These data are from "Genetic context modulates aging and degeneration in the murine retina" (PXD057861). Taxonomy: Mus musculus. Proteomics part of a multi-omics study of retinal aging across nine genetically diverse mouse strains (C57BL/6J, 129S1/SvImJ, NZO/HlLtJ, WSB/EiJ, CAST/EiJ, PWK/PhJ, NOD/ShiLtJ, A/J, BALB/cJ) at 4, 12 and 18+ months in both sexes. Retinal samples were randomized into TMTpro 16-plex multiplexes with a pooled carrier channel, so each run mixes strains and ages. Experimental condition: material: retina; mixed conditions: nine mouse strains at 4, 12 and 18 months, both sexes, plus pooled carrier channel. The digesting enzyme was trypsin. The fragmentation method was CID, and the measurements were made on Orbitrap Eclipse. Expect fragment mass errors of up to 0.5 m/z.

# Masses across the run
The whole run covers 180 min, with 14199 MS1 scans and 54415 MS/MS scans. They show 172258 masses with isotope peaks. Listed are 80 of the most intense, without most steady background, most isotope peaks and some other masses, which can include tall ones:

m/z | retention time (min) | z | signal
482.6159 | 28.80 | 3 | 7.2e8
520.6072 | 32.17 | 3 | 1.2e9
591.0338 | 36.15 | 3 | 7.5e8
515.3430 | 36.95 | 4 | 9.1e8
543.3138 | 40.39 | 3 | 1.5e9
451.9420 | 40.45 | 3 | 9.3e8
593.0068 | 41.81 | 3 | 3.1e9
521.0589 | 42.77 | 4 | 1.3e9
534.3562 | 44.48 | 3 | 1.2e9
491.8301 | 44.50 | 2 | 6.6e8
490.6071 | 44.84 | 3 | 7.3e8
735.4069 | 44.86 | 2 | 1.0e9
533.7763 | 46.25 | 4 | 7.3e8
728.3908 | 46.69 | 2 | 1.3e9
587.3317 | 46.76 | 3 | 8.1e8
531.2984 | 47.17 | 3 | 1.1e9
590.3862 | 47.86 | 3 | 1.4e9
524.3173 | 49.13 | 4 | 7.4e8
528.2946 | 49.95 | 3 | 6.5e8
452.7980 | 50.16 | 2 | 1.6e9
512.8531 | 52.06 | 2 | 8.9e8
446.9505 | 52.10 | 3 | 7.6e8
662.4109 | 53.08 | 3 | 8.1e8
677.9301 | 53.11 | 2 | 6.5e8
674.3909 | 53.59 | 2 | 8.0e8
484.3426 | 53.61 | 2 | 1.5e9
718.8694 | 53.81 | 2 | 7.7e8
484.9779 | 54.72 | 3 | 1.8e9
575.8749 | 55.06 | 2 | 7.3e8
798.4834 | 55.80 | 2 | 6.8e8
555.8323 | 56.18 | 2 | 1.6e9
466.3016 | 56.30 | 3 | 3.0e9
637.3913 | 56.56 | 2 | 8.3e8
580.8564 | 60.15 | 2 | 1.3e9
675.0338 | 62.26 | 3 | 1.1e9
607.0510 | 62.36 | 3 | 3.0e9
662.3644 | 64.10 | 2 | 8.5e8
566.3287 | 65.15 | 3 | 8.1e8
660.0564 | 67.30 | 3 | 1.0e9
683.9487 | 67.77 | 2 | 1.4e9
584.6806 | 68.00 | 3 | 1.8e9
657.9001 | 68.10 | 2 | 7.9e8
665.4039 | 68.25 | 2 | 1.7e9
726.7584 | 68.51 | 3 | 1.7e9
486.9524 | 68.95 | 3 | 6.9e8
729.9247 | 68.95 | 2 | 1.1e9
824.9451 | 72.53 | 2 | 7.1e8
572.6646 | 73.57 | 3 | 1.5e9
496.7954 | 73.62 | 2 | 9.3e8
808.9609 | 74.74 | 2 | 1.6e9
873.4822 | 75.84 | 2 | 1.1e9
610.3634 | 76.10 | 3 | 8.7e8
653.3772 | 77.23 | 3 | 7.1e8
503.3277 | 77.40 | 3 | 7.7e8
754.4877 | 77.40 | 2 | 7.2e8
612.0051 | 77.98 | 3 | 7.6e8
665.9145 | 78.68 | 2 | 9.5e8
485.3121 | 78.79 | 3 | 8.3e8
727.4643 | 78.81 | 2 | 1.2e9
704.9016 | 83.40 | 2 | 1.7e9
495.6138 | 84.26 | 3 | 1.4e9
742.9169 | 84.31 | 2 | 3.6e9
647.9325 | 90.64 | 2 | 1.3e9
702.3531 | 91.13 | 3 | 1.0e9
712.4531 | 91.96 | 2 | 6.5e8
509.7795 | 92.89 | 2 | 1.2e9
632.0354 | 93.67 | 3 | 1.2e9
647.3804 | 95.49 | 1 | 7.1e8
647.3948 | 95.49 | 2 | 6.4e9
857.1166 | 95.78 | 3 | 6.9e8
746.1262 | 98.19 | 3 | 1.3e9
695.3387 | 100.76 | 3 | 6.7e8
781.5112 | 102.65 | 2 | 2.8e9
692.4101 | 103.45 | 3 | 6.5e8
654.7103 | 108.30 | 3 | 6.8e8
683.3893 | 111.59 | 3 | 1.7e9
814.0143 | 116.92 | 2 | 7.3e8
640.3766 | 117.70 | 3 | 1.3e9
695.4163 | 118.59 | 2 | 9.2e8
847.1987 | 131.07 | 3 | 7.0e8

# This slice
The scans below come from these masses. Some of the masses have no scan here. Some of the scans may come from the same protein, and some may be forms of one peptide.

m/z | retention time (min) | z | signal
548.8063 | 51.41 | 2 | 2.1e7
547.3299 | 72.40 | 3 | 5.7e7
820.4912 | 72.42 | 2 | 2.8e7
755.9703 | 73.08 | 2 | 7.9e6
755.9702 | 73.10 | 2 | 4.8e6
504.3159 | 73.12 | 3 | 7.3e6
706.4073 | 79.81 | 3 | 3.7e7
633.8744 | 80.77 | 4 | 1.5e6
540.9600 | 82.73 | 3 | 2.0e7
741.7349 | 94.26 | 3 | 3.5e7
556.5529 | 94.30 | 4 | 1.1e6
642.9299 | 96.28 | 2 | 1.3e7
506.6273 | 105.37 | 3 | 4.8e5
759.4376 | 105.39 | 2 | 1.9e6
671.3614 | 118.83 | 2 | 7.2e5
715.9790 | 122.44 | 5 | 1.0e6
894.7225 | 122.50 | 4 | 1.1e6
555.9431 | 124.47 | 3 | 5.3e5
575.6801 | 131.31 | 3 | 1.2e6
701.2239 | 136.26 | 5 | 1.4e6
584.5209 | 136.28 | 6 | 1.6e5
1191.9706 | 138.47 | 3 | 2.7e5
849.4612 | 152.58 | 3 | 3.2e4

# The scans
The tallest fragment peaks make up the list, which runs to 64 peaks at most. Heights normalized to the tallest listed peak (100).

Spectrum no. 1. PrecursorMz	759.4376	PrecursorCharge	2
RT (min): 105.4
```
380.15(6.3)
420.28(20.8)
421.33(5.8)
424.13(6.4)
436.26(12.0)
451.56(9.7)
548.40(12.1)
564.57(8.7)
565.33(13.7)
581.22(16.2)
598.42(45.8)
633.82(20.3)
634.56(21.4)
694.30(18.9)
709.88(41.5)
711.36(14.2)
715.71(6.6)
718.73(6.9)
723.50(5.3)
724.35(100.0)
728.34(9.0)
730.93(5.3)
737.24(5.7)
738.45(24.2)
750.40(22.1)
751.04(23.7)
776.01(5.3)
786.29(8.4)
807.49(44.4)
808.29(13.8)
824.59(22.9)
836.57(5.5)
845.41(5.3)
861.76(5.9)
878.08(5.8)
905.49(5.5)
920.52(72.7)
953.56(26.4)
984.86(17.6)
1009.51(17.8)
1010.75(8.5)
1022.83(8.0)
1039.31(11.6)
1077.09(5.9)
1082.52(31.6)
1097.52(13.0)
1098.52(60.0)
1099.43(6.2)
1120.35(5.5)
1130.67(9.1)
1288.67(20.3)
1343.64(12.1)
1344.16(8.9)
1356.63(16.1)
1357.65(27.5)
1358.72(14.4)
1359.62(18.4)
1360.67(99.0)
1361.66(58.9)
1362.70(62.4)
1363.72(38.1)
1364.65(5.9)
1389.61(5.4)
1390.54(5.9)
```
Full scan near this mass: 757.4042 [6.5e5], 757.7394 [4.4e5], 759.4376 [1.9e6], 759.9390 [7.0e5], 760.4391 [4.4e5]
Call: [TMTpro]-MEELIPLVNR 99%
Source protein: Dynamin-3 (Dnm3, Q8BZ98)
Labelled peaks: b1 = 436.26, b2 = 565.33, y5 = 598.42, b3 = 694.30, y6 = 711.36, prec-H2O^2 = 750.40, b4 = 807.49, y7 = 824.59, b5 = 920.52, y8 = 953.56, y9 = 1082.52, b7 = 1130.67, b9 = 1343.64

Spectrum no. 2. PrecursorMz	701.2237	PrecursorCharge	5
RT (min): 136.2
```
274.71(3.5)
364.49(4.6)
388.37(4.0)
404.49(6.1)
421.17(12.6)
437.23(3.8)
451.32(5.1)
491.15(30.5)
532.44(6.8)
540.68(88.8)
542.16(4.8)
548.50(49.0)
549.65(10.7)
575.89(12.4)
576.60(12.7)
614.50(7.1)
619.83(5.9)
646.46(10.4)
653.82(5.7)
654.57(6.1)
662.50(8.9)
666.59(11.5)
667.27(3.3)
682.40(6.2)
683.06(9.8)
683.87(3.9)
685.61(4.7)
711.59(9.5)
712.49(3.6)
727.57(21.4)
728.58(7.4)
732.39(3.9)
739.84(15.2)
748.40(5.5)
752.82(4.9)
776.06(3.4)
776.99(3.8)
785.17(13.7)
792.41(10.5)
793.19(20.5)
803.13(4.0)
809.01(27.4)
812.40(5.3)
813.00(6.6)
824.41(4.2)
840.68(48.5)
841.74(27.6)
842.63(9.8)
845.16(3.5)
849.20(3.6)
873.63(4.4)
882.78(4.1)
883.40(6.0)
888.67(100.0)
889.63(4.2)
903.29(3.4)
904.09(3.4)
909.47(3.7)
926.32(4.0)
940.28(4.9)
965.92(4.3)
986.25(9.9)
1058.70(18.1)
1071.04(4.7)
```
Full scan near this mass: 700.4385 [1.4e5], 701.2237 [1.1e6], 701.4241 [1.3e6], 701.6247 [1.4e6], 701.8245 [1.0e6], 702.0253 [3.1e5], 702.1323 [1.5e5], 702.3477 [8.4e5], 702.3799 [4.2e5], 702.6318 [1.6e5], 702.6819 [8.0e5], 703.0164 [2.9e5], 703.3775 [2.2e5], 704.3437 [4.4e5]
Call: [TMTpro]-VPLLLPNVSALESQIEMGNIVK[TMTpro]PK[TMTpro] 99%
Source protein: Reticulon-4 (Rtn4, Q99P72)
Labelled peaks: b1 = 404.49, y1 = 451.32, y3^2 = 491.15, y4^2 = 540.68, y2 = 548.50, y2 iso1 = 549.65, b3 = 614.50, b11^2 = 711.59, b4 = 727.57, b4 iso1 = 728.58, b12^2 = 776.06, y16^3 = 785.17, b5 = 840.68, b5 iso1 = 841.74, y19^3 = 888.67, b15^2 = 940.28

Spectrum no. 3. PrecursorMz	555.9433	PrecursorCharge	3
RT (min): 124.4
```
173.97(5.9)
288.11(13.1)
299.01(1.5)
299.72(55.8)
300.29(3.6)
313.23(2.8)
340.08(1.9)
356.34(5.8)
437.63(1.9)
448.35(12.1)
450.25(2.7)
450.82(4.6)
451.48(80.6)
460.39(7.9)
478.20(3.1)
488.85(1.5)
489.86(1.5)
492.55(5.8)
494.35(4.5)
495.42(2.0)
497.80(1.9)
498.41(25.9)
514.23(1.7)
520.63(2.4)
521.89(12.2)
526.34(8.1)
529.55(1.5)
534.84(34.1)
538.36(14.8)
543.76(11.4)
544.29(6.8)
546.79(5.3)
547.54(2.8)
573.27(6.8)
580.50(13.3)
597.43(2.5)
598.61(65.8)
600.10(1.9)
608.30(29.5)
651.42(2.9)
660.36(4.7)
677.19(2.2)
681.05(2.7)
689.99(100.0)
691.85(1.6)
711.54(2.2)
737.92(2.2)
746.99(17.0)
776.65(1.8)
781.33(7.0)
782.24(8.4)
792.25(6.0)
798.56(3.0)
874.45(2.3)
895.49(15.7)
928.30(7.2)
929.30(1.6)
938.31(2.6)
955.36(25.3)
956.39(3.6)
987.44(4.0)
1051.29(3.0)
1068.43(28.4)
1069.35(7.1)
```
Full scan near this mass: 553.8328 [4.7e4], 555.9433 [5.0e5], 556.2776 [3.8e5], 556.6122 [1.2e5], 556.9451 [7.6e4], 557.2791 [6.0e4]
Call: [Acetyl]-MNPEYDYLFK[TMTpro] 99%
Source protein: Ras-related protein Rab-1A (Rab1a, P62821) (or a close relative)
Labelled peaks: b1 = 173.97, b2 = 288.11, y2^2 = 299.72, y3^2 = 356.34, y1 = 451.48, b7^2 = 478.20, b4 = 514.23, b8^2 = 534.84, b9^2 = 608.30, b5 = 677.19, y8^2 = 689.99, y3 = 711.54, y9-H2O^2 = 737.92, y9^2 = 746.99, b6 = 792.25, y4 = 874.45, b7-NH3 = 938.31, b7 = 955.36, b7 iso1 = 956.39, b8 = 1068.43, b8 iso1 = 1069.35

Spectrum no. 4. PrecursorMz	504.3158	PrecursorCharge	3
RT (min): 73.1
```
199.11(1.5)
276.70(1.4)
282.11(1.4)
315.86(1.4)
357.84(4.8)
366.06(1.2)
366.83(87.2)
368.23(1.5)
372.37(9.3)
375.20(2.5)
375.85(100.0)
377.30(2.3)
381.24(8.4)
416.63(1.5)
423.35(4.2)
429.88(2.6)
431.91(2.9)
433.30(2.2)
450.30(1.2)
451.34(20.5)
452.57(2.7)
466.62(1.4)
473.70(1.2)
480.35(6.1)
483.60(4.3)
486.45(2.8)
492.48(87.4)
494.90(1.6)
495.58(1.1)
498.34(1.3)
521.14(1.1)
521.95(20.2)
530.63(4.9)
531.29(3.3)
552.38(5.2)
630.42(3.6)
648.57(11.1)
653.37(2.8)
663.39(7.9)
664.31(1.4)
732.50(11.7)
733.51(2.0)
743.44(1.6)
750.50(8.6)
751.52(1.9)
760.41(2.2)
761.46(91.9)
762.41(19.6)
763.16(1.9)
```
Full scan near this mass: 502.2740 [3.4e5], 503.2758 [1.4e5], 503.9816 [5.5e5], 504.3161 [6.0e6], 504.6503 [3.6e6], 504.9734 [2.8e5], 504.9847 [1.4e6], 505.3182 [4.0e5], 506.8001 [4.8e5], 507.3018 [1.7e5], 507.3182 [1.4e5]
Call: [TMTpro]-LETLPTTK[TMTpro] 99%
Source protein: Beta-A3/A1 crystallin protein (Cryba1, Q9QXC6)
Labelled peaks: y4-H2O^2 = 366.83, b4-H2O^2 = 372.37, y4^2 = 375.85, b4^2 = 381.24, y5-H2O^2 = 423.35, b5^2 = 429.88, y1-H2O = 433.30, y1 = 451.34, b6^2 = 480.35, b7-H2O^2 = 521.95, y2 = 552.38, b3-H2O = 630.42, b3 = 648.57, y3 = 653.37, y4-H2O = 732.50, y4-H2O iso1 = 733.51, y4 = 750.50, y4 iso1 = 751.52, b4 = 761.46, b4 iso1 = 762.41

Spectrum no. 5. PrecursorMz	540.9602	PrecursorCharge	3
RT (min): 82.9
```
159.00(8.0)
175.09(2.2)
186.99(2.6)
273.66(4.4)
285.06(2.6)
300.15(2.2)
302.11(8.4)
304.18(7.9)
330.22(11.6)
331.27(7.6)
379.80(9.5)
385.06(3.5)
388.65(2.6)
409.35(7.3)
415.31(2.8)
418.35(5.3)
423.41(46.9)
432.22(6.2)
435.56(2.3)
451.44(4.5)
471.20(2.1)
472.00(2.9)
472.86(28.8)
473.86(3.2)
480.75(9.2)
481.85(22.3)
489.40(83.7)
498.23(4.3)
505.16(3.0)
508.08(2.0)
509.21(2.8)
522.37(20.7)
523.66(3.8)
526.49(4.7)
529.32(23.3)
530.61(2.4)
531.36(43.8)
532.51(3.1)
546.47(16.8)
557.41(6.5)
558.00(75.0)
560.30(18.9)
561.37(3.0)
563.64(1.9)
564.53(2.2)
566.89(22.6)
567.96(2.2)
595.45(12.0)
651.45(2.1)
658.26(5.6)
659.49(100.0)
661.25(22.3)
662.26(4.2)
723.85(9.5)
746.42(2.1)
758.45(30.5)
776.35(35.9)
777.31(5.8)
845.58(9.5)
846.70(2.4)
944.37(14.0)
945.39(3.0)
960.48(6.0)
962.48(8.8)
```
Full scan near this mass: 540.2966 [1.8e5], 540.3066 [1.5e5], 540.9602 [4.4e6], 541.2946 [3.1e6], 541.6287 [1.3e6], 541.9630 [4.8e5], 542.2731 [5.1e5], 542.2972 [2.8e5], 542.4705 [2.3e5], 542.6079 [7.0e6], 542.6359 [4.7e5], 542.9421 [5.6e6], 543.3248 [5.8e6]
Call: [TMTpro]-LQIWDTAGQER 70%; alternatively [TMTpro]-LQLWDTAGQER 30%
Source protein: Ras-related protein Rab-1A (Rab1a, P62821) (or a close relative)
Labelled peaks under the best match: W immonium = 159.00, y1 = 175.09, y2 = 304.18, b3^2 = 330.22, y7-H2O^2 = 379.80, y7^2 = 388.65, b1 = 418.35, b4^2 = 423.41, y3 = 432.22, y8-H2O^2 = 472.86, b5^2 = 480.75, y8^2 = 481.85, y4 = 489.40, b6-H2O^2 = 522.37, y9-H2O^2 or b2-NH3 = 529.32, b6^2 = 531.36, b2 = 546.47, b7-H2O^2 = 558.00, y5 = 560.30, y5 iso1 = 561.37, b7^2 = 566.89, b8^2 = 595.45, b3 or b9^2 = 659.49, y6 = 661.25, y6 iso1 = 662.26, b10^2 = 723.85, y7 = 776.35, y7 iso1 = 777.31, b4 = 845.58, b4 iso1 = 846.70, y8 = 962.48

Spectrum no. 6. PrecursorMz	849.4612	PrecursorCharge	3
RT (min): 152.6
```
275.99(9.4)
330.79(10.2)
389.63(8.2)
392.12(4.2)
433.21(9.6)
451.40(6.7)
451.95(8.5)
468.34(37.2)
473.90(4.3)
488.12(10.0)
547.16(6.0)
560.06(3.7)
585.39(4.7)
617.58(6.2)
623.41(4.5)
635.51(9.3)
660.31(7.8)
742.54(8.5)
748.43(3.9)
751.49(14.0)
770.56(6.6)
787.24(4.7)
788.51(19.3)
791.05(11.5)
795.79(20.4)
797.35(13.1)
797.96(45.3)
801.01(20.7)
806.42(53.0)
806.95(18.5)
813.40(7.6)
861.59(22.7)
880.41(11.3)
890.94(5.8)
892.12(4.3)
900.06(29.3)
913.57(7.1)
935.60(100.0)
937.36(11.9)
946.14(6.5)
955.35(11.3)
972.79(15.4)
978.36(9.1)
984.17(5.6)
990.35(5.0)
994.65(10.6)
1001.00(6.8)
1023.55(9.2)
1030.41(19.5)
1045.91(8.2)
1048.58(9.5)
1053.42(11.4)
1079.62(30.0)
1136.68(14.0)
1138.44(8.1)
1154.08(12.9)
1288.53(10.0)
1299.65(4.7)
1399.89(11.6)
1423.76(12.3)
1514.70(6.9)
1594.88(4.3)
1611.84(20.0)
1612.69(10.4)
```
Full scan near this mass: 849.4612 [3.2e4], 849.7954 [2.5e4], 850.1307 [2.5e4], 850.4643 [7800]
Call: [TMTpro]-QLNQFPDFNNYLIFVLTR 99%
Source protein: Transportin-2 (Tnpo2, Q99LG2)
Labelled peaks: b3^2 = 330.79, b1 = 433.21, b5^2 = 468.34, y5 = 635.51, b3 = 660.31, y6 = 748.43, b4-H2O = 770.56, b4 = 788.51, y13^2 = 806.42, y7 = 861.59, y14^2 = 880.41, b12-H2O^2 = 890.94, b12^2 = 900.06, b5 = 935.60, y16^2 = 1001.00, b14^2 = 1030.41, y17-H2O^2 = 1048.58, b15^2 = 1079.62, y11 = 1399.89, y12 = 1514.70, y13-NH3 = 1594.88, y13 = 1611.84, y13 iso1 = 1612.69

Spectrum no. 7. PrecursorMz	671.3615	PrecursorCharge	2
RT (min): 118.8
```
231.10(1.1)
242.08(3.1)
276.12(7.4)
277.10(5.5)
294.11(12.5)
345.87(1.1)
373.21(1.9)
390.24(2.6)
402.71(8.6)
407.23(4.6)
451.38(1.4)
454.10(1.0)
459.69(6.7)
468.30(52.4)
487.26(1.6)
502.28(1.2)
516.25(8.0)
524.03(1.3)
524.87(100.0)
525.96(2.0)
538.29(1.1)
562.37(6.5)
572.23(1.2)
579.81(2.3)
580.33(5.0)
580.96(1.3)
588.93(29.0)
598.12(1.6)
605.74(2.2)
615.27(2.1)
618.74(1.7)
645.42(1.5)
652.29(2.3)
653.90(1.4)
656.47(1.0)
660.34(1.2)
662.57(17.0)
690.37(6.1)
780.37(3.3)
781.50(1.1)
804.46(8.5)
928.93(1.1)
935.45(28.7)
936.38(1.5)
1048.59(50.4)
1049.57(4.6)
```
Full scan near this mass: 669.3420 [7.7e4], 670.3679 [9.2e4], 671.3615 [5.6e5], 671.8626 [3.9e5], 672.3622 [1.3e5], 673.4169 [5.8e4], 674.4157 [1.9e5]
Call: [TMTpro]-SGIQNMLQF 99%
Source protein: NFU1 iron-sulfur cluster scaffold homolog, mitochondrial (Nfu1, Q9QZ23)
Labelled peaks: y2-H2O = 276.12, y2 = 294.11, y3-NH3 = 390.24, y3 = 407.23, b3 = 562.37, y5 = 652.29, prec-H2O^2 = 662.57, b4 = 690.37, y6 = 780.37, y6 iso1 = 781.50, b5 = 804.46, b6 = 935.45, b6 iso1 = 936.38, b7 = 1048.59, b7 iso1 = 1049.57

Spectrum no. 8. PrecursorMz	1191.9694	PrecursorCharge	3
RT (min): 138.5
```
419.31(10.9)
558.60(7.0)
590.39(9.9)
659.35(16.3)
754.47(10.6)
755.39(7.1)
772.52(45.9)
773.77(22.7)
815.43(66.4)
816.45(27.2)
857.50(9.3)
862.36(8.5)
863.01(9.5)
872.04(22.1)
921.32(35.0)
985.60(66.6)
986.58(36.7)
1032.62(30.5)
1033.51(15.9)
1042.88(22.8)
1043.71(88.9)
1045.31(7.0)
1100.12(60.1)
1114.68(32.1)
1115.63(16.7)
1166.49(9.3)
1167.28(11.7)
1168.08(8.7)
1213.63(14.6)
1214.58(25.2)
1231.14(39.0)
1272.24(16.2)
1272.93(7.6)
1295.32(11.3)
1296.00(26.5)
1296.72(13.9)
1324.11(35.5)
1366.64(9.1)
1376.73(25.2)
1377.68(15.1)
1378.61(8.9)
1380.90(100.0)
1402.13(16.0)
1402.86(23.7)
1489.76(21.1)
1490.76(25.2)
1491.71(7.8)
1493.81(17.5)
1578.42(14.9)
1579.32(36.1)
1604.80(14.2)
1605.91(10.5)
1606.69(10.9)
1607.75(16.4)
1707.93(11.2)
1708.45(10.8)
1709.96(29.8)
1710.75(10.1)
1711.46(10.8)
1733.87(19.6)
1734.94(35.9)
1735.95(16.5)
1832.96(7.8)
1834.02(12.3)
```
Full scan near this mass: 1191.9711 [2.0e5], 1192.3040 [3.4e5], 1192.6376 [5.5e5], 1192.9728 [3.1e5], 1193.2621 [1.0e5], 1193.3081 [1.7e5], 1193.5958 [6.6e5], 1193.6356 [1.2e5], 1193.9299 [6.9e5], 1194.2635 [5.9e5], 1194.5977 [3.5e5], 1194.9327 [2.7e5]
Call: [TMTpro]-GPVTIPYPLFQSHVEDLYVEGLPEGIPFR 99%
Source protein: General transcription factor II-I (Gtf2i, Q9ESZ8)
Labelled peaks: y3 = 419.31, b4 = 659.35, b5-H2O = 754.47, b5 = 772.52, y7 = 815.43, y7 iso1 = 816.45, b14^2 = 921.32, b7 = 1032.62, b7 iso1 = 1033.51, b16^2 = 1042.88, y10 = 1114.68, y10 iso1 = 1115.63, y20^2 = 1166.49, y11 = 1213.63, b19^2 = 1231.14, b20^2 = 1295.32, b21^2 = 1324.11, y12 = 1376.73, y12 iso1 = 1377.68, y24^2 = 1402.13, y13 = 1489.76, b26^2 = 1578.42, y14 = 1604.80, y14 iso1 = 1605.91, y15 = 1733.87, y16 = 1832.96

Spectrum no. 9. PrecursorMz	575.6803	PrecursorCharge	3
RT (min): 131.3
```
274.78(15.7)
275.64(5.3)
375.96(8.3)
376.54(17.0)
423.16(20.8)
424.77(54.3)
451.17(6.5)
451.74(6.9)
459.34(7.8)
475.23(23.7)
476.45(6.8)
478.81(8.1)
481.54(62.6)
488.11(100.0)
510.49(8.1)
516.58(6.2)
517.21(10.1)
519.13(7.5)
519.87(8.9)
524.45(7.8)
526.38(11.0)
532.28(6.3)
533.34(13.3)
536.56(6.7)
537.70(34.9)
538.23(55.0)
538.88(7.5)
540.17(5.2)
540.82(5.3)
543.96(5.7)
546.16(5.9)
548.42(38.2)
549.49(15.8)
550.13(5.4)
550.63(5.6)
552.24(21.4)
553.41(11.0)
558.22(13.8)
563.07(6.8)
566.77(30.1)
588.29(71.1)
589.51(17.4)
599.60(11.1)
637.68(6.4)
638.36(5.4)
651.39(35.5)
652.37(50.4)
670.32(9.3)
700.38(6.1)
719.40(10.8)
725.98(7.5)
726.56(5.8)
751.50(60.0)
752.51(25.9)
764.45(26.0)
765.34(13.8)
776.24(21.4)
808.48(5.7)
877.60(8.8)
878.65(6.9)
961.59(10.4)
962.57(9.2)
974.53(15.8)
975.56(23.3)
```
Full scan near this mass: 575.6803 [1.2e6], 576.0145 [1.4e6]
Call: [TMTpro]-AVIYPILVEFTR 99%
Source protein: Hypoxia up-regulated protein 1 (Hyou1, Q9JKR6)
Labelled peaks: y3 = 423.16, b2 = 475.23, b6^2 = 481.54, y8^2 = 488.11, b7^2 = 538.23, y4 = 552.24, b3 = 588.29, y5 = 651.39, b9^2 = 652.37, b4 = 751.50, b4 iso1 = 752.51, y6 = 764.45, y6 iso1 = 765.34, b11^2 = 776.24, y7 = 877.60, b6 = 961.59, y8 = 974.53

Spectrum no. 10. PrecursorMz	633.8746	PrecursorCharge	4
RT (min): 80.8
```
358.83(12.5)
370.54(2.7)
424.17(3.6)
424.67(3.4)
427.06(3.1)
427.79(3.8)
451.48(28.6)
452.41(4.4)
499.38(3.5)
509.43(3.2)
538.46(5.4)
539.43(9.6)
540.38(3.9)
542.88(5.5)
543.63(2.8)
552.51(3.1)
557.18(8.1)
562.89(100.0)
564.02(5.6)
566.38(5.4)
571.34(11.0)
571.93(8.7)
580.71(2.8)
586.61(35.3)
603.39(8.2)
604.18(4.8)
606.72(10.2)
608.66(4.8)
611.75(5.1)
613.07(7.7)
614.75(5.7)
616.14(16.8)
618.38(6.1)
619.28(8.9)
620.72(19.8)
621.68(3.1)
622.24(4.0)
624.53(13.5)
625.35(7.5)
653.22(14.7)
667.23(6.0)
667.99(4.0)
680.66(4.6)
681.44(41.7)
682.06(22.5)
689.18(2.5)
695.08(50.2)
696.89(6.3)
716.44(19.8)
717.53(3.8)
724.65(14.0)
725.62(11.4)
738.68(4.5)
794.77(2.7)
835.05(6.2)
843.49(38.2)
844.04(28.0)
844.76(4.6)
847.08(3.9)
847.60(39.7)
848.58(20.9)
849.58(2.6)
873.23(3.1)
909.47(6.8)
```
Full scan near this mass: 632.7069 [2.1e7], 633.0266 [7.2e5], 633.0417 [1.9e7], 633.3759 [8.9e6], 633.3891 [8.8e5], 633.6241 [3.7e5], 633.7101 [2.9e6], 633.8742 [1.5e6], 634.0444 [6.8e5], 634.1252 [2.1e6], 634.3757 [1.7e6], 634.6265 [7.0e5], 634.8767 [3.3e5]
Call: [TMTpro]-GQILMPNIGYGSNK[TMTpro]K[TMTpro] 99%
Source protein: Large ribosomal subunit protein eL32 (Rpl32, P62911)
Labelled peaks: y1 = 451.48, y1 iso1 = 452.41, y10^3 = 562.89, y5^2 = 571.34, b8^2 = 586.61, b3 = 603.39, y6^2 = 653.22, y7^2 = 681.44, b4 = 716.44, b4 iso1 = 717.53, y14^3 or b11^2 = 724.65, y10^2 = 843.49, b5 = 847.60, b5 iso1 = 848.58

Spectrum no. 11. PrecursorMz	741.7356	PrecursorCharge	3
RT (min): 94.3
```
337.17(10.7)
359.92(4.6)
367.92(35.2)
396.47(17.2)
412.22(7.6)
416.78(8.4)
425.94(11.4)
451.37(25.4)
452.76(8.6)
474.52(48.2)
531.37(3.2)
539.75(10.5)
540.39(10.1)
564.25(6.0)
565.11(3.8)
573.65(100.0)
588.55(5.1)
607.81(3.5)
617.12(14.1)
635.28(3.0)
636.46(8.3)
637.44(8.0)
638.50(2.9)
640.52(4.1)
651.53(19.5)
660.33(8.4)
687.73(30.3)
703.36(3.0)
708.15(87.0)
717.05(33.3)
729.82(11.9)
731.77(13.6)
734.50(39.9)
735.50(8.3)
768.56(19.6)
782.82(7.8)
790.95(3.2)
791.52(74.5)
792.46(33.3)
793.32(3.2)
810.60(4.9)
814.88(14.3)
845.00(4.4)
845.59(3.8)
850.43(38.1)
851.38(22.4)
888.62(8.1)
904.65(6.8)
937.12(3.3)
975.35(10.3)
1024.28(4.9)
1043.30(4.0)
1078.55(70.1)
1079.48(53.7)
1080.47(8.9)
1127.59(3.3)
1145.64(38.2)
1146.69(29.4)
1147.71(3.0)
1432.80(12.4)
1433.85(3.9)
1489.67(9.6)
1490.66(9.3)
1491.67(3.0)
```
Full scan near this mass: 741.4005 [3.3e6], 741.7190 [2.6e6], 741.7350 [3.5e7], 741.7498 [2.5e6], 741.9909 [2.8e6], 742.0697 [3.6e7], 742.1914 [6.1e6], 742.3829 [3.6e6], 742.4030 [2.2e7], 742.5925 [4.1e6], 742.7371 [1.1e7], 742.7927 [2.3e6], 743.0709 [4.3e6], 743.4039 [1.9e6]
Call: [TMTpro]-MAQTNPMPGSLGPWK[TMTpro] 99%
Source protein: Beta-A3/A1 crystallin protein (Cryba1, Q9QXC6)
Labelled peaks: y3^2 = 367.92, y4^2 = 396.47, b5^2 = 425.94, y1 = 451.37, y5^2 = 452.76, b6^2 = 474.52, b7^2 = 539.75, y8^2 = 573.65, b8^2 = 588.55, b9-H2O^2 = 607.81, b9^2 = 617.12, b3 = 635.28, b10-H2O^2 = 651.53, b10^2 = 660.33, y10^2 = 687.73, b11-H2O^2 = 708.15, b11^2 = 717.05, y3 = 734.50, y3 iso1 = 735.50, y4 = 791.52, y4 iso1 = 792.46, b5 = 850.43, b5 iso1 = 851.38, y5 = 904.65, b7 = 1078.55, b7 iso1 = 1079.48, y8 = 1145.64, y8 iso1 = 1146.69, b11 = 1432.80, b11 iso1 = 1433.85, b12 = 1489.67, b12 iso1 = 1490.66

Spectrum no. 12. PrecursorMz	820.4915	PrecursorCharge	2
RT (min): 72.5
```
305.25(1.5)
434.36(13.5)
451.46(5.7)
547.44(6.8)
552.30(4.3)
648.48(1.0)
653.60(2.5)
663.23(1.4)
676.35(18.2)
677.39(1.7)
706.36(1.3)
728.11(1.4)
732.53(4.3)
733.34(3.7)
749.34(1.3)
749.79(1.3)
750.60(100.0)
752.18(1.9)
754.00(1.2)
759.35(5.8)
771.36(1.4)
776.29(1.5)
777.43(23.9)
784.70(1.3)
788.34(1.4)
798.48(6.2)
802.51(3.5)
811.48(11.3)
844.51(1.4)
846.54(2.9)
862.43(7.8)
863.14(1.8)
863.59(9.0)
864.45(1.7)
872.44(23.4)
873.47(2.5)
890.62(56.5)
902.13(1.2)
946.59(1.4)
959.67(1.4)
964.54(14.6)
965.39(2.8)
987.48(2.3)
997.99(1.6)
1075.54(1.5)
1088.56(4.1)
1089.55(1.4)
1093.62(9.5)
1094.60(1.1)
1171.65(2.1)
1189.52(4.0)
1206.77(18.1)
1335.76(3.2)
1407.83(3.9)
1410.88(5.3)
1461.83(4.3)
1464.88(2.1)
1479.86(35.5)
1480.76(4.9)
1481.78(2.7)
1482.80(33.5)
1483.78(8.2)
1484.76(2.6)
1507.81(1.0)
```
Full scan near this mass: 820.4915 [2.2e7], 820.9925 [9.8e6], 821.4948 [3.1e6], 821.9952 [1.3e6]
Relative to scan 4, this peptide measures about 129.04 Da heavier. The peaks in common include that scan's y1, y2, y3 and y4. Moved by the same mass: scan 4's b3 to 777.43 (b4 here), b4 to 890.62 (b5 here).
Call: [TMTpro]-ELETLPTTK[TMTpro] 99%
Source protein: Beta-A3/A1 crystallin protein (Cryba1, Q9QXC6)
Labelled peaks: b1 = 434.36, y1 = 451.46, y2 = 552.30, y3 = 653.60, b3 = 676.35, b3 iso1 = 677.39, y4-H2O = 732.53, y4 = 750.60, b4-H2O = 759.35, b4 = 777.43, prec-H2O^2 = 811.48, y5-NH3 = 846.54, y5 = 863.59, y5 iso1 = 864.45, b5-H2O = 872.44, b5-H2O iso1 = 873.47, b5 = 890.62, y6 = 964.54, y6 iso1 = 965.39, b6 = 987.48, b7 = 1088.56, b7 iso1 = 1089.55, y7 = 1093.62, y7 iso1 = 1094.60, b8-H2O = 1171.65, y8 = 1206.77

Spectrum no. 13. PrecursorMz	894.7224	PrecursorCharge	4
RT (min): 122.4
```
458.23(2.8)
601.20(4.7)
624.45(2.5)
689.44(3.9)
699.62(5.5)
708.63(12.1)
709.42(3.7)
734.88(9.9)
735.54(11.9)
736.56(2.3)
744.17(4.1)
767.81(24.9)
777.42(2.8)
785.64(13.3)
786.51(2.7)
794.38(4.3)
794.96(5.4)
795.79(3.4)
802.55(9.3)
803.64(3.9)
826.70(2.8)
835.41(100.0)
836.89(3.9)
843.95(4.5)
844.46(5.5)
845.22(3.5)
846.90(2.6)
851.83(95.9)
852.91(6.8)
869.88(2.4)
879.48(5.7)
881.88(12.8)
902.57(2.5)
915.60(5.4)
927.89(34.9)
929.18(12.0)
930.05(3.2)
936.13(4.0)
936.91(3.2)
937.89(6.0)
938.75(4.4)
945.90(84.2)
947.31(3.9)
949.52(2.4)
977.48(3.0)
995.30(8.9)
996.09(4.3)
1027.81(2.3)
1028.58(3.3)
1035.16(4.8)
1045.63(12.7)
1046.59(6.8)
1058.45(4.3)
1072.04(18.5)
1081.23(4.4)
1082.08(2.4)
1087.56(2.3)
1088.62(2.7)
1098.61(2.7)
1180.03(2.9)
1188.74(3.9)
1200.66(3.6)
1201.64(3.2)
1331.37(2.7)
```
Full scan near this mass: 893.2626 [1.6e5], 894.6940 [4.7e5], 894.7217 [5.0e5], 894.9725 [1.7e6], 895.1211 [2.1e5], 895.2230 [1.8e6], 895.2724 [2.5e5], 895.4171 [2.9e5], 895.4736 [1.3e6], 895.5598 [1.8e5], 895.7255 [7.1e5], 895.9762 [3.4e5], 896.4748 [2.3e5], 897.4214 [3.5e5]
Call: [TMTpro]-EALAIIGDINTATVSTPAPPPVDDSWLQHSR 90%
Source protein: Dynamin-3 (Dnm3, Q8BZ98)
Labelled peaks: b4 = 689.44, b11^2 = 708.63, y13^2 = 767.81, b5 = 802.55, b5 iso1 = 803.64, y15^2 = 851.83, y25-H2O^3 = 881.88, b6 = 915.60, b16-H2O^2 = 929.18, y17^2 = 945.90, y18^2 = 995.30, y8 = 1028.58, y19^2 = 1045.63, y20-H2O^2 = 1072.04, y20^2 = 1081.23, b8 = 1087.56, y22^2 = 1188.74, b9 = 1200.66, b9 iso1 = 1201.64, y25^2 = 1331.37

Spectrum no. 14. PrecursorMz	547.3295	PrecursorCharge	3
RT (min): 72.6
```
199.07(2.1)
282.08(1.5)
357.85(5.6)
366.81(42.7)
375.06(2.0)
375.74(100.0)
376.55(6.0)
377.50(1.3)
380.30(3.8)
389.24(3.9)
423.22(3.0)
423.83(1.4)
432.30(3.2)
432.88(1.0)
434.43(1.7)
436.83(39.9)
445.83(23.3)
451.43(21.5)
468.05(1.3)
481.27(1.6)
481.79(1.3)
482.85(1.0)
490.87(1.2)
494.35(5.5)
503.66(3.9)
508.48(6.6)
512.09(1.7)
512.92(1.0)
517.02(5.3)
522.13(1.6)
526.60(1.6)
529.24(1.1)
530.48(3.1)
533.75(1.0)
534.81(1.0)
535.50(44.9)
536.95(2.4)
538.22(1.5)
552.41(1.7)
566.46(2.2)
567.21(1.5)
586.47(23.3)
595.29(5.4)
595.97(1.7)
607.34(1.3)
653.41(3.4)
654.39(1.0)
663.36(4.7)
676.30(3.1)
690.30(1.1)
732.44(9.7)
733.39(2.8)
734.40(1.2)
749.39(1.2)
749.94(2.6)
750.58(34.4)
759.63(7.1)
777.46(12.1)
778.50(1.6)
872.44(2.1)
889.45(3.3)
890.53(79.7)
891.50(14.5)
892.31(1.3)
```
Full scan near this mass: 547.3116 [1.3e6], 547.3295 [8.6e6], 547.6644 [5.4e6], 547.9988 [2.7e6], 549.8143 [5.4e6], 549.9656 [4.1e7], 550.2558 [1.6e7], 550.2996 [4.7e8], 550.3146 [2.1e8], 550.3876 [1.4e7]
The same neutral mass as scan 12, at another charge and at about the same time. Recurring here: that scan's b3, b4, b5, y1, y3 and y4.
Call: [TMTpro]-ELETLPTTK[TMTpro] 99%
Source protein: Beta-A3/A1 crystallin protein (Cryba1, Q9QXC6)
Labelled peaks: y4-H2O^2 = 366.81, y4^2 = 375.74, b4-H2O^2 = 380.30, b4^2 = 389.24, y5^2 = 432.30, b5-H2O^2 = 436.83, b5^2 = 445.83, y1 = 451.43, b6^2 = 494.35, b8-H2O^2 = 586.47, y3 = 653.41, y3 iso1 = 654.39, b3 = 676.30, y4-H2O = 732.44, y4-H2O iso1 = 733.39, y4 = 750.58, b4 = 777.46, b4 iso1 = 778.50, b5 = 890.53, b5 iso1 = 891.50

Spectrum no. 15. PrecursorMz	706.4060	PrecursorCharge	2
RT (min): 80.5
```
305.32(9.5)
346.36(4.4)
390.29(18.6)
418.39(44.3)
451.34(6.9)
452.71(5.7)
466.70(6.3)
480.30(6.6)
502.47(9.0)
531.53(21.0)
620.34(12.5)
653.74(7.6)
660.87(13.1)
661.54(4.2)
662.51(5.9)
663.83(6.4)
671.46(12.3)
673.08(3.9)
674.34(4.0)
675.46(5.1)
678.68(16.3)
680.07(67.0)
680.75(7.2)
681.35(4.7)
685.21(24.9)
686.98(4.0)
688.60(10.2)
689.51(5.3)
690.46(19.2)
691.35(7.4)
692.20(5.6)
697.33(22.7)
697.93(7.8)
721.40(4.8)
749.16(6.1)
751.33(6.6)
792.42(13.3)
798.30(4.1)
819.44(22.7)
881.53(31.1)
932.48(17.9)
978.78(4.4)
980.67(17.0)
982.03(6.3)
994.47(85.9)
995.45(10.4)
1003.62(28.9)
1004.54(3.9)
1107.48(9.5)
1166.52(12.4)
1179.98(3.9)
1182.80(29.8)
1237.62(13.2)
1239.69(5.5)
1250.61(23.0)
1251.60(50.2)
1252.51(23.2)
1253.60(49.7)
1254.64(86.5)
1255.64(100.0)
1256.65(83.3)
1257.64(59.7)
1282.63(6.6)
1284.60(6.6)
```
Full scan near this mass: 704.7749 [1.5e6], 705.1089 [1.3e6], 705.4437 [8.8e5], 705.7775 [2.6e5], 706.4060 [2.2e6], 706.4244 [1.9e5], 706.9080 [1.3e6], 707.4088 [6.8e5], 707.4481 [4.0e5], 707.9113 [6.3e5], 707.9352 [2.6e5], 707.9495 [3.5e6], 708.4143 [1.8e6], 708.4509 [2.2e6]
Call: [TMTpro]-IIC[Carbamidomethyl]QIAYAR 99%
Source protein: Large ribosomal subunit protein uL18 (Rpl5, P47962)
Labelled peaks: a1 = 390.29, b1 = 418.39, y4 = 480.30, b2 = 531.53, prec-H2O^2 = 697.33, y6 = 721.40, b4 = 819.44, y7 = 881.53, b5 = 932.48, y8 = 994.47, y8 iso1 = 995.45, b6 = 1003.62, b6 iso1 = 1004.54, b7 = 1166.52, b8 = 1237.62

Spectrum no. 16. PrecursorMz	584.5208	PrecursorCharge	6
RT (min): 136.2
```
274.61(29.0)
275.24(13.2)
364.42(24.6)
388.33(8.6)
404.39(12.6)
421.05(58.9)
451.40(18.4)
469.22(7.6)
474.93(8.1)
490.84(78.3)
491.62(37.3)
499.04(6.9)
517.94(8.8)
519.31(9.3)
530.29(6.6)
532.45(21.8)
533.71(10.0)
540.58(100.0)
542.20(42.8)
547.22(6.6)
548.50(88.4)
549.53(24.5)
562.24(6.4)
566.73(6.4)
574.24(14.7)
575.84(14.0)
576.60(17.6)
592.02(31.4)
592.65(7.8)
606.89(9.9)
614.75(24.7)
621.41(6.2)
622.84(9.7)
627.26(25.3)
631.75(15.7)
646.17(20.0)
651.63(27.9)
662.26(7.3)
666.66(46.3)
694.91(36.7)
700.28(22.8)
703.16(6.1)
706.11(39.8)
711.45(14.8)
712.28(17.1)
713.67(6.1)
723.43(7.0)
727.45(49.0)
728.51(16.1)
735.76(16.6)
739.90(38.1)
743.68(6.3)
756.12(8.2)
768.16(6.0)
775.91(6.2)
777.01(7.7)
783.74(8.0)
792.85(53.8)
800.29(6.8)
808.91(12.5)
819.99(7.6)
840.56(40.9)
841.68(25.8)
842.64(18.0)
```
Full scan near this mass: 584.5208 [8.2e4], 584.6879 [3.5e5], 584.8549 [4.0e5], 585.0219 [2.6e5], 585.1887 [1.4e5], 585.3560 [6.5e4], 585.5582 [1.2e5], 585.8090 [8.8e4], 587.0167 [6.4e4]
The same neutral mass as scan 2, in a different charge state and at about the same time. Shared peaks include that scan's b1, b4, b5, y1, y2 and y4^2.
Call: [TMTpro]-VPLLLPNVSALESQIEMGNIVK[TMTpro]PK[TMTpro] 99%
Source protein: Reticulon-4 (Rtn4, Q99P72)
Labelled peaks: b1 = 404.39, y1 = 451.40, y4^2 = 540.58, y2 = 548.50, y2 iso1 = 549.53, y12^3 = 651.63, b4 = 727.45, b4 iso1 = 728.51, y15^3 = 756.12, b5 = 840.56, b5 iso1 = 841.68

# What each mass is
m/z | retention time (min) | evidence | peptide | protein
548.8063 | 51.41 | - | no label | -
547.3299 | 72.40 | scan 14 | [TMTpro]-ELETLPTTK[TMTpro] | Cryba1
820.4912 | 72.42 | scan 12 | [TMTpro]-ELETLPTTK[TMTpro] | Cryba1
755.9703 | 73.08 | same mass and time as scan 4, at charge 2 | [TMTpro]-LETLPTTK[TMTpro] | Cryba1
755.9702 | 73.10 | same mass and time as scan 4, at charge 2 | [TMTpro]-LETLPTTK[TMTpro] | Cryba1
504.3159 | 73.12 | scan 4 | [TMTpro]-LETLPTTK[TMTpro] | Cryba1
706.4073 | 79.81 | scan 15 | [TMTpro]-IIC[Carbamidomethyl]QIAYAR | Rpl5
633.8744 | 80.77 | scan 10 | [TMTpro]-GQILMPNIGYGSNK[TMTpro]K[TMTpro] | Rpl32
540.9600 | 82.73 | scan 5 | [TMTpro]-LQIWDTAGQER (I or L uncertain) | Rab1a (or a close relative)
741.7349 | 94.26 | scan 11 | [TMTpro]-MAQTNPMPGSLGPWK[TMTpro] | Cryba1
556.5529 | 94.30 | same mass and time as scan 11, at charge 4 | [TMTpro]-MAQTNPMPGSLGPWK[TMTpro] | Cryba1
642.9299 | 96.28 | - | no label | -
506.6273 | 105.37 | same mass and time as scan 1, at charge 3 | [TMTpro]-MEELIPLVNR | Dnm3
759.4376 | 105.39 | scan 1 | [TMTpro]-MEELIPLVNR | Dnm3
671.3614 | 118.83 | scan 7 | [TMTpro]-SGIQNMLQF | Nfu1
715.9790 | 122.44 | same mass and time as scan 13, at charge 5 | [TMTpro]-EALAIIGDINTATVSTPAPPPVDDSWLQHSR | Dnm3
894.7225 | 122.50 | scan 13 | [TMTpro]-EALAIIGDINTATVSTPAPPPVDDSWLQHSR | Dnm3
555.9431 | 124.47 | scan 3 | [Acetyl]-MNPEYDYLFK[TMTpro] | Rab1a (or a close relative)
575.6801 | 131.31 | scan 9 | [TMTpro]-AVIYPILVEFTR | Hyou1
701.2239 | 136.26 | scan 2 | [TMTpro]-VPLLLPNVSALESQIEMGNIVK[TMTpro]PK[TMTpro] | Rtn4
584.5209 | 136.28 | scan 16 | [TMTpro]-VPLLLPNVSALESQIEMGNIVK[TMTpro]PK[TMTpro] | Rtn4
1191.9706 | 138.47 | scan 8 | [TMTpro]-GPVTIPYPLFQSHVEDLYVEGLPEGIPFR | Gtf2i
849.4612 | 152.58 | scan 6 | [TMTpro]-QLNQFPDFNNYLIFVLTR | Tnpo2

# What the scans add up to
- Scans 1 and 13: 2 peptides of Dynamin-3 (Dnm3, Q8BZ98). These scans cover residues 6-15 and 731-761 of its 863 residues.
- Scans 3 and 5: 2 peptides of Ras-related protein Rab-1A (Rab1a, P62821). These scans cover residues 4-13 and 62-72 of its 205 residues. Each could also come from a close relative.
- Scans 4, 11, 12 and 14: 3 peptides of Beta-A3/A1 crystallin protein (Cryba1, Q9QXC6). These scans cover residues 9-32 of its 215 residues.